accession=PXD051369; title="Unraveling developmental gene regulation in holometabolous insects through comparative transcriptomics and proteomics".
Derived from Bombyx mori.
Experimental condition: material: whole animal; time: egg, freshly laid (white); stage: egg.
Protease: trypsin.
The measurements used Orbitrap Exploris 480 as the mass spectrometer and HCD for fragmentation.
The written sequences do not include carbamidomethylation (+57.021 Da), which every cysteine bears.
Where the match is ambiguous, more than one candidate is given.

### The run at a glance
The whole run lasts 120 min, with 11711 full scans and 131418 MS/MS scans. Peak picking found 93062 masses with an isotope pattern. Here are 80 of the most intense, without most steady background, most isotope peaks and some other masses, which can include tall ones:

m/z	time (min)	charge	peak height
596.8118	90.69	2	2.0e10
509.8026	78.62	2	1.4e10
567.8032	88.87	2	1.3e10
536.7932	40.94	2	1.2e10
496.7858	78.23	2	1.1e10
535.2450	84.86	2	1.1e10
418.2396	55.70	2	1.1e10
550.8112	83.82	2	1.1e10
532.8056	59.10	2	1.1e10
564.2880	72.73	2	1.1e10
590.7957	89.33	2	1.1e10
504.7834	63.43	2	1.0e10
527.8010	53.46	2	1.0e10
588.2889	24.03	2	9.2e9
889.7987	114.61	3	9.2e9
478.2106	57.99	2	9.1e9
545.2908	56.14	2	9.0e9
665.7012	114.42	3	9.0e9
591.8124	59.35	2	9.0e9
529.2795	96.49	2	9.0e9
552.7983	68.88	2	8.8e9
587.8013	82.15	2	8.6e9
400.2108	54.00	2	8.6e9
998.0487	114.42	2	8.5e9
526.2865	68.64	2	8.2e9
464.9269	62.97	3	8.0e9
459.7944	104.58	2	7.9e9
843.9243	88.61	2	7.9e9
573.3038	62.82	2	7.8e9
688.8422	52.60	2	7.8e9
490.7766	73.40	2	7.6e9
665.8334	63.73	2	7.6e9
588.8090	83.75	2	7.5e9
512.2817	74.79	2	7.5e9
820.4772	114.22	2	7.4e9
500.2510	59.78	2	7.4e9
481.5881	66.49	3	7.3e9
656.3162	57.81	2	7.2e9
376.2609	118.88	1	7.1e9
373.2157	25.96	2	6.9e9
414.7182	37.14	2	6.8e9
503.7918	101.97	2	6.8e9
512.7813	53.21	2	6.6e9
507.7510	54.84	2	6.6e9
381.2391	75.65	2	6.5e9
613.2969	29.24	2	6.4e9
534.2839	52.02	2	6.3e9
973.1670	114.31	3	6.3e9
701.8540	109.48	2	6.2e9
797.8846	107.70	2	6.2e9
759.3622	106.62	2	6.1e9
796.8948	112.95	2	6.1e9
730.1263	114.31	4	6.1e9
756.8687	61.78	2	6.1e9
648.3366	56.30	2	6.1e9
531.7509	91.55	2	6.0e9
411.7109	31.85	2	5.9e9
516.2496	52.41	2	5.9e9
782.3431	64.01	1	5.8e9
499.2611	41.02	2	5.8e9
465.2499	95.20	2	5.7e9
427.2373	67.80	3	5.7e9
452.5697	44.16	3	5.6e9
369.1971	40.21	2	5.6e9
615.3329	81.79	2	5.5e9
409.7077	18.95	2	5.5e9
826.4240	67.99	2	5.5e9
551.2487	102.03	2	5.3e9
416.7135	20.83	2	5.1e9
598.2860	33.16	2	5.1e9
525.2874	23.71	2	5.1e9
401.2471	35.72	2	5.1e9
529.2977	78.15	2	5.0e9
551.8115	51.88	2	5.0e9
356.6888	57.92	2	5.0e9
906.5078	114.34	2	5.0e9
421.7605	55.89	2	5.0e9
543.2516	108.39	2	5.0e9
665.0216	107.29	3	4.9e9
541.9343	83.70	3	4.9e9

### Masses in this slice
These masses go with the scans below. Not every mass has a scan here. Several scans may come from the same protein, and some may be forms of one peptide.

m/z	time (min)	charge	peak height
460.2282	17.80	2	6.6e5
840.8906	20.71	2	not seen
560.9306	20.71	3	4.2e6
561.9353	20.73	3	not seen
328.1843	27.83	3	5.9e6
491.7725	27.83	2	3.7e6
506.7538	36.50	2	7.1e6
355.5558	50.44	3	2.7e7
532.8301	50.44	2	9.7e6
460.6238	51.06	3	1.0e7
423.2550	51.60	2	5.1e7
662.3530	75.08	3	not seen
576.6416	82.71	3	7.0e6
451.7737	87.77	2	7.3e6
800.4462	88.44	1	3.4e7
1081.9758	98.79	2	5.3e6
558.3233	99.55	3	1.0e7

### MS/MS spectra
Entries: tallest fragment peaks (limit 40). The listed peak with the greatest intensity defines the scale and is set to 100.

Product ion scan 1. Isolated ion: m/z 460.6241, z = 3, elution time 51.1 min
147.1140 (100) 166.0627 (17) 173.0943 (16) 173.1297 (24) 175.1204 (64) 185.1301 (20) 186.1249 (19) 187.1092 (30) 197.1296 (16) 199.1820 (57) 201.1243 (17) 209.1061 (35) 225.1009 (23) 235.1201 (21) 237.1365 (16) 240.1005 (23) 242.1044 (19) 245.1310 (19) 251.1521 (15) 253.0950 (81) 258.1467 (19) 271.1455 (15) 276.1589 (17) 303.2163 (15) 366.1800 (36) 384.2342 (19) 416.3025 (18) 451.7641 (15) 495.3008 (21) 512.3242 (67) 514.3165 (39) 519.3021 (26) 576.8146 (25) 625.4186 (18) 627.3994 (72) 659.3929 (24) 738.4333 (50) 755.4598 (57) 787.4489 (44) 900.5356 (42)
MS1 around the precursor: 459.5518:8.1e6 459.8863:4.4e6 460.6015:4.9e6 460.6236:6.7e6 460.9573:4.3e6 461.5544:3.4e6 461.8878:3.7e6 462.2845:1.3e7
What each peak is: 147.1140 [y1+] | 627.3994 [y5+] | 512.3242 [b5+] | 755.4598 [y6+] | 738.4333 [y6-NH3+] | 514.3165 [y4+] | 495.3008 [b5-NH3+]
Peptide matches:
1) KNVGLIQLNRPK: 0.90
Protein: Probable enoyl-CoA hydratase, mitochondrial (101745599, A0A8R2QYV5)

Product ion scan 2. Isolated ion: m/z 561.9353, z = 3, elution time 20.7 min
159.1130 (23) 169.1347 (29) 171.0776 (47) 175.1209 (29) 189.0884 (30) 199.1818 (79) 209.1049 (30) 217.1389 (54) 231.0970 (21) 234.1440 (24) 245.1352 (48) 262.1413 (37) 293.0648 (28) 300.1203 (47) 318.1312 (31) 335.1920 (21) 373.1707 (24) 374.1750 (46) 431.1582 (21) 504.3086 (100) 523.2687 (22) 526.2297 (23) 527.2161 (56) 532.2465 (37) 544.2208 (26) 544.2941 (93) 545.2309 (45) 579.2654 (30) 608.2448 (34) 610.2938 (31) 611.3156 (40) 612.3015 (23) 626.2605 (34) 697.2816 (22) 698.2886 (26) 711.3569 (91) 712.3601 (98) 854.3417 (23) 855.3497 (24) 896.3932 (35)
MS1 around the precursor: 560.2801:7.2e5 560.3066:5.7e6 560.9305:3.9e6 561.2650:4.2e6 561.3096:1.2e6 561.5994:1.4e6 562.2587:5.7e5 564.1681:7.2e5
What each peak is: 712.3601 [y7+ isotope] | 711.3569 [y7+] | 262.1413 [y5++] | 608.2448 [b7-H2O+] | 626.2605 [b7+] | 610.2938 [y6+] | 209.1049 [b2+] | 698.2886 [b8+ isotope] | 234.1440 [y2+] | 697.2816 [b8+] | 523.2687 [y5+] | 335.1920 [y3+]
Peptide matches:
1) AHGTDGSASSVTSSTTSK selected as M+3: 0.90
Protein: 26S proteasome non-ATPase regulatory subunit 1 (A0A8R2AM35)

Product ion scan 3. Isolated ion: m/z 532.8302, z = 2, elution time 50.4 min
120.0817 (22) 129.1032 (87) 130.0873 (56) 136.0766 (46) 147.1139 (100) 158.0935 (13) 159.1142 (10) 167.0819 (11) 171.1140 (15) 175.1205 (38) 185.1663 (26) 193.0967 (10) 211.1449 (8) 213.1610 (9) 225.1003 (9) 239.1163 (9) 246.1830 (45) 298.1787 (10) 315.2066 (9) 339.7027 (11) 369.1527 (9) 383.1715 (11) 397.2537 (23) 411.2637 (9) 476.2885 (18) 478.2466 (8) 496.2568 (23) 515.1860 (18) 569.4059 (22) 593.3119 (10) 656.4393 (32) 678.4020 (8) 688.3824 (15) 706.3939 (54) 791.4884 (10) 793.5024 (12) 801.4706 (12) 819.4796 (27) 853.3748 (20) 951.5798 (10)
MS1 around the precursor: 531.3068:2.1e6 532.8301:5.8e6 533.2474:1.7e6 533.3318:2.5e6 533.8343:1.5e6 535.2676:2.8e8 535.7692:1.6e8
What each peak is: 147.1139 [y1+] | 129.1032 [y1-H2O+] | 130.0873 [y1-NH3+] | 706.3939 [b7+] | 246.1830 [y2+] | 656.4393 [y6+] | 819.4796 [b8+] | 185.1663 [int(IV-CO)] | 397.2537 [y7++] | 496.2568 [b5+] | 569.4059 [y5+] | 476.2885 [y9++] | 688.3824 [b7-H2O+] | 171.1140 [b2+] | 801.4706 [b8-H2O+] | 793.5024 [y7+] | 383.1715 [int(GTHS)] | 593.3119 [b6+] | 791.4884 [a8+] | 298.1787 [int(SPL)] | 411.2637 [int(SPLI)] | 213.1610 [int(IV)] | 239.1163 [int(TH)] | 225.1003 [int(HS)] | 211.1449 [int(PL)] | 478.2466 [b5-H2O+] | 678.4020 [a7+]
Peptide matches:
1) IGTHSPLIVK: 0.99
Protein: Probable enoyl-CoA hydratase, mitochondrial (101745599, A0A8R2QYV5)

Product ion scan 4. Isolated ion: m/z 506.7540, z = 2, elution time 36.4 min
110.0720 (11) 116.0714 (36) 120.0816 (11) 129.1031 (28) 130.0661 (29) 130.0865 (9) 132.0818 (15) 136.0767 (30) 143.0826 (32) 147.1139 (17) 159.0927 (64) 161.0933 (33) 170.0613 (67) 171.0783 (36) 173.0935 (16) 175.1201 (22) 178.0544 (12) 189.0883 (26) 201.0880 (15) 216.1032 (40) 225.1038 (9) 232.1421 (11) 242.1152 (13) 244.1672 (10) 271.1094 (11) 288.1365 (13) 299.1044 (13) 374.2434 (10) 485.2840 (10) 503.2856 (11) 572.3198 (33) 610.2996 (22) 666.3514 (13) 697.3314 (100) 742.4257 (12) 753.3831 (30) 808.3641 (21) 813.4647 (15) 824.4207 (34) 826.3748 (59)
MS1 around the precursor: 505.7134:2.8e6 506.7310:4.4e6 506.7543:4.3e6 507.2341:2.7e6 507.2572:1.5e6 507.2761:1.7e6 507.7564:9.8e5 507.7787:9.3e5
What each peak is: 171.0783 [b2-H2O+] | 824.4207 [y7+] | 161.0933 [a2+] | 753.3831 [y6+] | 136.0767 [imm(Y)] | 129.1031 [y1-H2O+] | 189.0883 [b2+] | 147.1139 [y1+] | 666.3514 [y5+] | 242.1152 [b3-H2O+] | 503.2856 [y4+] | 374.2434 [y3+] | 130.0865 [y1-NH3+]
Peptide matches:
1) STASYENIK: 0.99
Protein: Probable enoyl-CoA hydratase, mitochondrial (101745599, A0A8R2QYV5)

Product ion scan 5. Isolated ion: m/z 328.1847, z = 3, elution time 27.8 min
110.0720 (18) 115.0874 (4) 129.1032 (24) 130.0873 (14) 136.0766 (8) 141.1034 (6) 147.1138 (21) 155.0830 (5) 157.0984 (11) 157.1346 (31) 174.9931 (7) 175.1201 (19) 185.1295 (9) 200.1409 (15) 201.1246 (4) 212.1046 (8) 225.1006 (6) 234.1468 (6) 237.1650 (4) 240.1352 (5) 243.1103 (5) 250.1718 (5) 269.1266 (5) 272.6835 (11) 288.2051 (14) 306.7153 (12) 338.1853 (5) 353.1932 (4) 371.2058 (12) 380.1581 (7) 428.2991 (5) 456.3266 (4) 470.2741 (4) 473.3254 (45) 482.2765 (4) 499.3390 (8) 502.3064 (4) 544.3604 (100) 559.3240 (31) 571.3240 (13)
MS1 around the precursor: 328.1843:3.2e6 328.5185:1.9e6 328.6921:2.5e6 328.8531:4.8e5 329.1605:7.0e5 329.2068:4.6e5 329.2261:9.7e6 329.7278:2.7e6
What each peak is: 129.1032 [y1-H2O+] | 147.1138 [y1+] | 110.0720 [imm(H)] | 130.0873 [y1-NH3+] | 571.3240 [y5+] | 371.2058 [y3+] | 157.0984 [a2+] | 234.1468 [y2+] | 353.1932 [y3-H2O+] | 470.2741 [y4+]
Peptide matches:
1) SPNITVHSK: 0.99
Protein: 26S proteasome non-ATPase regulatory subunit 1 (A0A8R2AM35)

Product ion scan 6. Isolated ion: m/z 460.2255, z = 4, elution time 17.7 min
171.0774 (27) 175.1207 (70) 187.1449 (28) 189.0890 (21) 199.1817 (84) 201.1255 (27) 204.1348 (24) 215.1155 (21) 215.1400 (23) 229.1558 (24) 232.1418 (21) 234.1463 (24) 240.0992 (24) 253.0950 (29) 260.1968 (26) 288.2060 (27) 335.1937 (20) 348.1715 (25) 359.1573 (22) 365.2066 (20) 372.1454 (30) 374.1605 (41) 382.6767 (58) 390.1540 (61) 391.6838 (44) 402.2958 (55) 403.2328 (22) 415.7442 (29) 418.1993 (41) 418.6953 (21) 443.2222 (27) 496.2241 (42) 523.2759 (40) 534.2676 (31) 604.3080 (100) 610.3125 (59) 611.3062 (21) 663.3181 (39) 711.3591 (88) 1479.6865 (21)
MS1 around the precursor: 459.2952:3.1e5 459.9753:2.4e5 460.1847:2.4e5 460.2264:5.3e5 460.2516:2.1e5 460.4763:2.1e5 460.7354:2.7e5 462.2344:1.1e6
What each peak is: 711.3591 [y7+] | 610.3125 [y6+] | 382.6767 [b8-H2O++] | 391.6838 [b8++] | 418.1993 [b9-H2O++] | 523.2759 [b5+] | 348.1715 [b7++] | 234.1463 [y2+] | 418.6953 [b9-NH3++] | 335.1937 [y3+] | 365.2066 [b3+]
Peptide matches:
1) RAHGTDGSASSVTSSTTSK selected as M+1: 0.90
Protein: 26S proteasome non-ATPase regulatory subunit 1 (A0A8R2AM35)

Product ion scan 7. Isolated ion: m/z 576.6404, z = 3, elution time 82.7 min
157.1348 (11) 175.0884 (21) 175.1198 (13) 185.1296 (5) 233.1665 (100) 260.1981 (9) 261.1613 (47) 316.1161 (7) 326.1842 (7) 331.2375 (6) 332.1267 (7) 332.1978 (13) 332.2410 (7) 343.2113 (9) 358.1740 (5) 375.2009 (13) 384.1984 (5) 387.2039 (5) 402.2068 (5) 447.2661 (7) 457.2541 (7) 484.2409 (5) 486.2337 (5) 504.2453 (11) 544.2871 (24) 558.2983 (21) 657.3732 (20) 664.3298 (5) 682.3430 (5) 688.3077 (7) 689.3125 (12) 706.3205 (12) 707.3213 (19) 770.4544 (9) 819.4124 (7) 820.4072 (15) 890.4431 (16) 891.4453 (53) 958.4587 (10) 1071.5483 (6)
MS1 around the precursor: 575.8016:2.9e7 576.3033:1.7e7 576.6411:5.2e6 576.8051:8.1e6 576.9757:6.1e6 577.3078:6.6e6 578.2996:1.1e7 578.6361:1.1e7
What each peak is: 544.2871 [y5+] | 657.3732 [y6+] | 175.1198 [y1+] | 958.4587 [b8+] | 770.4544 [y7+] | 343.2113 [y3+] | 457.2541 [y4+] | 326.1842 [y3-NH3+] | 1071.5483 [b9+] | 484.2409 [b4+] | 664.3298 [b6-H2O+] | 682.3430 [b6+]
Peptide matches:
1) KEPEPTFEILSNPAR: 0.99
Protein: 26S proteasome non-ATPase regulatory subunit 1 (A0A8R2AM35)

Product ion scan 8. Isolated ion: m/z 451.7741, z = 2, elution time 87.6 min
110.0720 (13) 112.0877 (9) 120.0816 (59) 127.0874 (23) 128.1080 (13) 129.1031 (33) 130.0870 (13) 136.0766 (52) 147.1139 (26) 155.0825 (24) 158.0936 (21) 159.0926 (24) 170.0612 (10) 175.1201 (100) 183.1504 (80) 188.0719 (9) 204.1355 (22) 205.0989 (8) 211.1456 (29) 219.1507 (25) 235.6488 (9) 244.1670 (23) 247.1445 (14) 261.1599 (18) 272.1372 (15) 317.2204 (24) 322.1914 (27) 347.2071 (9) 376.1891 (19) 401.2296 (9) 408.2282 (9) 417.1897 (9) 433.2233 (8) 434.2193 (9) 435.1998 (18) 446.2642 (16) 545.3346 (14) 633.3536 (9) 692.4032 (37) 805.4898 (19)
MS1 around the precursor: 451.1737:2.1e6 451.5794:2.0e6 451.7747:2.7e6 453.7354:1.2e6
What each peak is: 183.1504 [a2+] | 120.0816 [imm(F)] | 692.4032 [y6+] | 129.1031 [y1-H2O+] | 211.1456 [b2+] | 147.1139 [y1+] | 317.2204 [y3+] | 204.1355 [y2+] | 376.1891 [int(FVE)] | 805.4898 [y7+] | 446.2642 [y4+] | 545.3346 [y5+] | 130.0870 [y1-NH3+]
Peptide matches:
1) PLFVELGK: 0.99
Protein: Probable enoyl-CoA hydratase, mitochondrial (101745599, A0A8R2QYV5)

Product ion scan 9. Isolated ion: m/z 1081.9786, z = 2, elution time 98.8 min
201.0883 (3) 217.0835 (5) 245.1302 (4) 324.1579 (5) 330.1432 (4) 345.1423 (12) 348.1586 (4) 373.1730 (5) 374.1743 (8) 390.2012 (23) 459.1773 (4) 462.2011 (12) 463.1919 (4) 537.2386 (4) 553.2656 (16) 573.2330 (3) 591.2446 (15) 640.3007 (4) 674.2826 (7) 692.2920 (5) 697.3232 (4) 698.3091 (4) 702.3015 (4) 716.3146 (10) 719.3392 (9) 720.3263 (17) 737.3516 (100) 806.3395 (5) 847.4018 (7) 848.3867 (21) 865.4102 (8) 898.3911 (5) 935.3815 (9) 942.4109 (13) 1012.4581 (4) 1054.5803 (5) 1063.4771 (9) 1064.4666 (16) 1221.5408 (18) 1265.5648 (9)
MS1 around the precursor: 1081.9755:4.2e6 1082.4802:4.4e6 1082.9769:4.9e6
What each peak is: 1221.5408 [y10+] | 942.4109 [b8+] | 716.3146 [b6+] | 1265.5648 [b11+] | 898.3911 [y7+] | 698.3091 [b6-H2O+] | 459.1773 [b4+] | 201.0883 [b2+]
Peptide matches:
1) AEEEKEPEPPEPFEYLDD: 0.90
Protein: 26S proteasome non-ATPase regulatory subunit 1 (A0A8R2AM35)

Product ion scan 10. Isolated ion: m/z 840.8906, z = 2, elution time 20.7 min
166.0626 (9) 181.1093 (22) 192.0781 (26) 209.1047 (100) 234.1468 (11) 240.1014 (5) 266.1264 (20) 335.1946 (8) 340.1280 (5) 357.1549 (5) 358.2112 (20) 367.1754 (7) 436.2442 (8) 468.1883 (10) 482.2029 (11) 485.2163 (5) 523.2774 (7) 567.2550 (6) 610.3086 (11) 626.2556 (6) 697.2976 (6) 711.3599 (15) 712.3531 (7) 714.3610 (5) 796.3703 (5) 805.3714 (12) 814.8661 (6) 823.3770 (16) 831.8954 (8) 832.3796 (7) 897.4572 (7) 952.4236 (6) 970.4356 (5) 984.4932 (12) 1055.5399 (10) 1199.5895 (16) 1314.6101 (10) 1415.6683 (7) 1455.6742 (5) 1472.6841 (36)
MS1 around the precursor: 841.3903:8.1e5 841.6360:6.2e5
What each peak is: 209.1047 [b2+] | 1472.6841 [y16+] | 181.1093 [a2+] | 266.1264 [b3+] | 1199.5895 [y13+] | 711.3599 [y7+] | 805.3714 [y17++] | 984.4932 [y10+] | 234.1468 [y2+] | 482.2029 [b5+] | 610.3086 [y6+] | 1314.6101 [y14+] | 1055.5399 [y11+] | 831.8954 [parent-H2O++] | 436.2442 [y4+] | 335.1946 [y3+] | 367.1754 [b4+] | 897.4572 [y9+] | 832.3796 [parent-NH3++] | 1415.6683 [y15+] | 523.2774 [y5+] | 952.4236 [b11-H2O+] | 626.2556 [b7+] | 697.2976 [b8+] | 1455.6742 [y16-NH3+] | 970.4356 [b11+] | 796.3703 [y17-H2O++]
Peptide matches:
1) AHGTDGSASSVTSSTTSK: 0.99
Protein: 26S proteasome non-ATPase regulatory subunit 1 (A0A8R2AM35)

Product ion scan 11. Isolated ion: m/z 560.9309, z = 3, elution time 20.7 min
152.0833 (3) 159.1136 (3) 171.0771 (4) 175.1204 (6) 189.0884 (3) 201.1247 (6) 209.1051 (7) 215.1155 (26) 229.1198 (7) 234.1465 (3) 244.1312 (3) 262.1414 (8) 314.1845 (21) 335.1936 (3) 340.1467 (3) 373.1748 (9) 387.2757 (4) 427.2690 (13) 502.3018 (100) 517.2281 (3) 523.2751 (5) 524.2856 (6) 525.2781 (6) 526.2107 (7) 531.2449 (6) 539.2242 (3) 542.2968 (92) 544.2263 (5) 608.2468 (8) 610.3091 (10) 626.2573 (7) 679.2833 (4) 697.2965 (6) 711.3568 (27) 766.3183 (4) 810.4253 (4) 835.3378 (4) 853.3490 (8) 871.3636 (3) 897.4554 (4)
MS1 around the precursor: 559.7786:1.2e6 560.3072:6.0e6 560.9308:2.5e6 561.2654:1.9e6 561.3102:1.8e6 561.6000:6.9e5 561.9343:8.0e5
Same neutral mass as scan 10, at another charge and at about the same time. The peaks in common include scan 10's b7+, b8+, y2+, y3+, y5+, y6+, y7+ and y9+.
What each peak is: 711.3568 [y7+] | 610.3091 [y6+] | 608.2468 [b7-H2O+] | 853.3490 [b10-H2O+] | 262.1414 [y5++] | 626.2573 [b7+] | 209.1051 [b2+] | 697.2965 [b8+] | 523.2751 [y5+] | 766.3183 [b9-H2O+] | 810.4253 [y8+] | 679.2833 [b8-H2O+] | 897.4554 [y9+] | 234.1465 [y2+] | 335.1936 [y3+] | 340.1467 [b8-H2O++] | 539.2242 [b6+] | 871.3636 [b10+]
Peptide matches:
1) AHGTDGSASSVTSSTTSK: 0.99
Protein: 26S proteasome non-ATPase regulatory subunit 1 (A0A8R2AM35)

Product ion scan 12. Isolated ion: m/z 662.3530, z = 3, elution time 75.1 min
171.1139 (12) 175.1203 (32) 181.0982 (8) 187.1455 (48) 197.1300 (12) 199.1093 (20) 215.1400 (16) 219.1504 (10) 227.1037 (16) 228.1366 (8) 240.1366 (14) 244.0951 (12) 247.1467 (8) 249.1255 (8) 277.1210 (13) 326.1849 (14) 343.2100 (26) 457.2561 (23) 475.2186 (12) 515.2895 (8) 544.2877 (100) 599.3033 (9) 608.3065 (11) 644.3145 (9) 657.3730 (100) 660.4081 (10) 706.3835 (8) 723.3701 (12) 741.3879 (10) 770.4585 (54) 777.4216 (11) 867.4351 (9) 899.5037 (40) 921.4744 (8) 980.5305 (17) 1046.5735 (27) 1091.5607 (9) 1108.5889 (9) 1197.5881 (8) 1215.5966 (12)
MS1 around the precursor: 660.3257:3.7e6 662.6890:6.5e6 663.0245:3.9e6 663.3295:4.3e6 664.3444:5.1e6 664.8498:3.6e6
Relative to scan 7, the neutral mass is about 257.14 Da heavier. Recurring here: that scan's y1+, y3+, y4+, y5+, y6+ and y7+. Shifted by that mass: scan 7's b4+ to 741.3879 (b6+ here), b8+ to 1215.5966 (b10+ here).
What each peak is: 544.2877 [y5+] | 657.3730 [y6+] | 770.4585 [y7+] | 899.5037 [y8+] | 175.1203 [y1+] | 1046.5735 [y9+] | 343.2100 [y3+] | 457.2561 [y4+] | 199.1093 [int(PT)] | 227.1037 [int(EP)] | 326.1849 [y3-NH3+] | 240.1366 [b2-H2O+] | 277.1210 [int(FE)] | 171.1139 [int(PT-CO)] | 723.3701 [b6-H2O+] | 1215.5966 [b10+] | 608.3065 [b10++] | 741.3879 [b6+] | 599.3033 [b10-H2O++] | 181.0982 [int(PT-H2O)] | 515.2895 [b4+] | 249.1255 [int(TF)] | 921.4744 [b8-H2O+] | 1197.5881 [b10-H2O+]
Peptide matches:
1) EKKEPEPTFEILSNPAR: 0.99
Protein: 26S proteasome non-ATPase regulatory subunit 1 (A0A8R2AM35)

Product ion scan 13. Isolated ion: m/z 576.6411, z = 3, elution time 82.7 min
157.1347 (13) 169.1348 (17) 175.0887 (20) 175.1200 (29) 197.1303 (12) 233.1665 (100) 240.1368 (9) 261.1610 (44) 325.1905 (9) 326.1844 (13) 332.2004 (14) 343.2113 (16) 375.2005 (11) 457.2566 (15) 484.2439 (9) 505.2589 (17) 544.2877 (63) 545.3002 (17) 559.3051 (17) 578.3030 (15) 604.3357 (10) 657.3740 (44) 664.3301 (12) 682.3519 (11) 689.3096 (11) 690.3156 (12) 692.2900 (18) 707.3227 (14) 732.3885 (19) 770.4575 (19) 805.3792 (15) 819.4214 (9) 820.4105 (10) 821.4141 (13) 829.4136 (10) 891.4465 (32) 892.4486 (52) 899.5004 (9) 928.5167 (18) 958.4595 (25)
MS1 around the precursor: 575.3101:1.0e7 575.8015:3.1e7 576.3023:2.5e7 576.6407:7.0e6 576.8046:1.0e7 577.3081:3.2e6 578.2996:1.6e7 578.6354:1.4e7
The same precursor as scan 7 and at about the same time. The peaks in common include that scan's b6+, b8+, y1+, y3+, y4+, y5+, y6+ and y7+.
What each peak is: 544.2877 [y5+] | 657.3740 [y6+] | 175.1200 [y1+] | 958.4595 [b8+] | 770.4575 [y7+] | 343.2113 [y3+] | 457.2566 [y4+] | 326.1844 [y3-NH3+] | 664.3301 [b6-H2O+] | 682.3519 [b6+] | 829.4136 [b7+] | 484.2439 [b4+] | 899.5004 [y8+] | 240.1368 [b2-H2O+]
Peptide matches:
1) KEPEPTFEILSNPAR: 0.99
Protein: 26S proteasome non-ATPase regulatory subunit 1 (A0A8R2AM35)

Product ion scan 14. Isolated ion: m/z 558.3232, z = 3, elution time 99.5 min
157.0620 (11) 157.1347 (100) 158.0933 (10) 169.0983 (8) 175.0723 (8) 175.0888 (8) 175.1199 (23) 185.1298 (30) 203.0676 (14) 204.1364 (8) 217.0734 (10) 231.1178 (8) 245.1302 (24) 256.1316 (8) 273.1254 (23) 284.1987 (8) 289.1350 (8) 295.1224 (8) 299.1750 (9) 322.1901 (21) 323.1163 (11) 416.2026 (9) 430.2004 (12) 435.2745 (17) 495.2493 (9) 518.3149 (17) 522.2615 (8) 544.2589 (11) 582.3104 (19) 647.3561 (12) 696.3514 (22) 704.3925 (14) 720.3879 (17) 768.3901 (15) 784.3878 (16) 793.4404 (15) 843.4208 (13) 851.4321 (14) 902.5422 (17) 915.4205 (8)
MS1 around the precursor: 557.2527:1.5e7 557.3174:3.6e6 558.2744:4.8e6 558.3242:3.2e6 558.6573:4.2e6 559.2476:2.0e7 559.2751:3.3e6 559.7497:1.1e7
What each peak is: 157.1347 [a2+] | 185.1298 [b2+] | 902.5422 [y8+] | 851.4321 [b8-NH3+] | 299.1750 [b3+] | 204.1364 [y2+]
Peptide matches:
1) ALNALCKPLFVELGK: 0.90
Protein: Probable enoyl-CoA hydratase, mitochondrial (101745599, A0A8R2QYV5)
Another precursor seems to contribute: SDM(+15.99)WM(+15.99)IFR/2 at m/z 559.25, with 175.1199 [y1+] | 203.0676 [b2+] | 322.1901 [y2+] | 435.2745 [y3+] | 582.3104 [y4+] | 768.3901 [y5+] | 915.4205 [y6+]

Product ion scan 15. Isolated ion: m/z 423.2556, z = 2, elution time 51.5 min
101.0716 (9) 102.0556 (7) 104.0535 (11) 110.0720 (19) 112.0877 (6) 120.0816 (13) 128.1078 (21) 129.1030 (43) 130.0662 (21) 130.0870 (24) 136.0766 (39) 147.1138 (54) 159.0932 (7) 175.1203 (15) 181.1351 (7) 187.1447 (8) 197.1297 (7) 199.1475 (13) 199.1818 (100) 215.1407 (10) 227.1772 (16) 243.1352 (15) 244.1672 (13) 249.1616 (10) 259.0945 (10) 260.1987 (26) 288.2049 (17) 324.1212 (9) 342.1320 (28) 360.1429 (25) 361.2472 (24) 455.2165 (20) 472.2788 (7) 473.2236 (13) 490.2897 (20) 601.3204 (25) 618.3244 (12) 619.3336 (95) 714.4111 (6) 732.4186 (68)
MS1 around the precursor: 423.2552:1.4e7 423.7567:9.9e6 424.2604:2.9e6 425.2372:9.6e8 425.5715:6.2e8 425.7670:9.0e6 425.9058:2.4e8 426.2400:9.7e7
What each peak is: 199.1818 [a2+] | 619.3336 [y5+] | 732.4186 [y6+] | 147.1138 [y1+] | 129.1030 [y1-H2O+] | 342.1320 [int(EET-H2O)] | 260.1987 [y2+] | 601.3204 [y5-H2O+] | 360.1429 [int(EET)] | 130.0870 [y1-NH3+] | 361.2472 [y3+] | 490.2897 [y4+] | 227.1772 [b2+] | 243.1352 [int(LE)] | 259.0945 [int(EE)] | 215.1407 [int(TI)] | 187.1447 [int(TI-CO)] | 472.2788 [y4-H2O+] | 102.0556 [imm(E)] | 197.1297 [int(TI-H2O)] | 714.4111 [y6-H2O+]
Peptide matches:
1) LLEETIK: 0.99
Protein: Probable enoyl-CoA hydratase, mitochondrial (101745599, A0A8R2QYV5)

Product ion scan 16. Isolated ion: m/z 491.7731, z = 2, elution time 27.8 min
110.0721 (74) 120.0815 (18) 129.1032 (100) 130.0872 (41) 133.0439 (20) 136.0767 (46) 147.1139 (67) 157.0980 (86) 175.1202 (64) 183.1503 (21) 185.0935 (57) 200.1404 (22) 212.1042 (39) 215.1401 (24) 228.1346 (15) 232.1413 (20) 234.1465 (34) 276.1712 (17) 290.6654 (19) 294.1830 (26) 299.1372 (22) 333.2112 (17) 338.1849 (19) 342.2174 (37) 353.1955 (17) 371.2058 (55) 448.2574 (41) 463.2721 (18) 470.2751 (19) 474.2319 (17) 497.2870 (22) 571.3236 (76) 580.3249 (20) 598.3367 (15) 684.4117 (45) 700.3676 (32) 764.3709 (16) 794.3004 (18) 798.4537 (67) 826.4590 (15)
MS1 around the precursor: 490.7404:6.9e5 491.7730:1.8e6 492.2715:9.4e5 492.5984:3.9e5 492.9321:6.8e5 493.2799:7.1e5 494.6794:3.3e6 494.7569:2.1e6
The same neutral mass as scan 5, at another charge and at about the same time. Shared peaks include that scan's y1+, y2+, y3+, y4+ and y5+.
What each peak is: 129.1032 [y1-H2O+] | 157.0980 [a2+] | 571.3236 [y5+] | 110.0721 [imm(H)] | 798.4537 [y7+] | 147.1139 [y1+] | 185.0935 [b2+] | 371.2058 [y3+] | 684.4117 [y6+] | 448.2574 [y8++] | 130.0872 [y1-NH3+] | 212.1042 [int(PN)] | 234.1465 [y2+] | 215.1401 [int(IT)] | 299.1372 [b3+] | 200.1404 [int(NI-CO)] | 338.1849 [int(TVH)] | 470.2751 [y4+] | 353.1955 [y3-H2O+] | 228.1346 [int(NI)]
Peptide matches:
1) SPNITVHSK: 0.99
Protein: 26S proteasome non-ATPase regulatory subunit 1 (A0A8R2AM35)

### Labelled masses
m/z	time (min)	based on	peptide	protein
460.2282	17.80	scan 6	RAHGTDGSASSVTSSTTSK selected as M+1	26S proteasome non-ATPase regulatory subunit 1 (A0A8R2AM35)
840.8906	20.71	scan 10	AHGTDGSASSVTSSTTSK	26S proteasome non-ATPase regulatory subunit 1 (A0A8R2AM35)
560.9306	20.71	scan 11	AHGTDGSASSVTSSTTSK	26S proteasome non-ATPase regulatory subunit 1 (A0A8R2AM35)
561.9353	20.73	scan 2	AHGTDGSASSVTSSTTSK selected as M+3	26S proteasome non-ATPase regulatory subunit 1 (A0A8R2AM35)
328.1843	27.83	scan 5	SPNITVHSK	26S proteasome non-ATPase regulatory subunit 1 (A0A8R2AM35)
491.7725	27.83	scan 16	SPNITVHSK	26S proteasome non-ATPase regulatory subunit 1 (A0A8R2AM35)
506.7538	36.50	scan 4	STASYENIK	Probable enoyl-CoA hydratase, mitochondrial (A0A8R2QYV5)
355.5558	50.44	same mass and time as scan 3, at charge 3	IGTHSPLIVK	Probable enoyl-CoA hydratase, mitochondrial (A0A8R2QYV5)
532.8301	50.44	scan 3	IGTHSPLIVK	Probable enoyl-CoA hydratase, mitochondrial (A0A8R2QYV5)
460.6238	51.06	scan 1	KNVGLIQLNRPK	Probable enoyl-CoA hydratase, mitochondrial (A0A8R2QYV5)
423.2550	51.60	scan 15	LLEETIK	Probable enoyl-CoA hydratase, mitochondrial (A0A8R2QYV5)
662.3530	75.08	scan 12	EKKEPEPTFEILSNPAR	26S proteasome non-ATPase regulatory subunit 1 (A0A8R2AM35)
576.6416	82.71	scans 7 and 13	KEPEPTFEILSNPAR	26S proteasome non-ATPase regulatory subunit 1 (A0A8R2AM35)
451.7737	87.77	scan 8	PLFVELGK	Probable enoyl-CoA hydratase, mitochondrial (A0A8R2QYV5)
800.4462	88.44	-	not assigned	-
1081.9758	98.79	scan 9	AEEEKEPEPPEPFEYLDD	26S proteasome non-ATPase regulatory subunit 1 (A0A8R2AM35)
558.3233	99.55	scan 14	ALNALCKPLFVELGK	Probable enoyl-CoA hydratase, mitochondrial (A0A8R2QYV5)

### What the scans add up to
- Scans 1, 3, 4, 8, 14 and 15: 6 peptides of Probable enoyl-CoA hydratase, mitochondrial (101745599, A0A8R2QYV5). These scans cover residues 35-43, 51-77, 224-230 and 235-244 of its 296 residues.
- Scans 2, 5, 6, 7, 9, 10, 11, 12, 13 and 16: 6 peptides of 26S proteasome non-ATPase regulatory subunit 1 (A0A8R2AM35). These scans cover residues 848-866, 879-887, 910-926 and 978-995 of its 995 residues.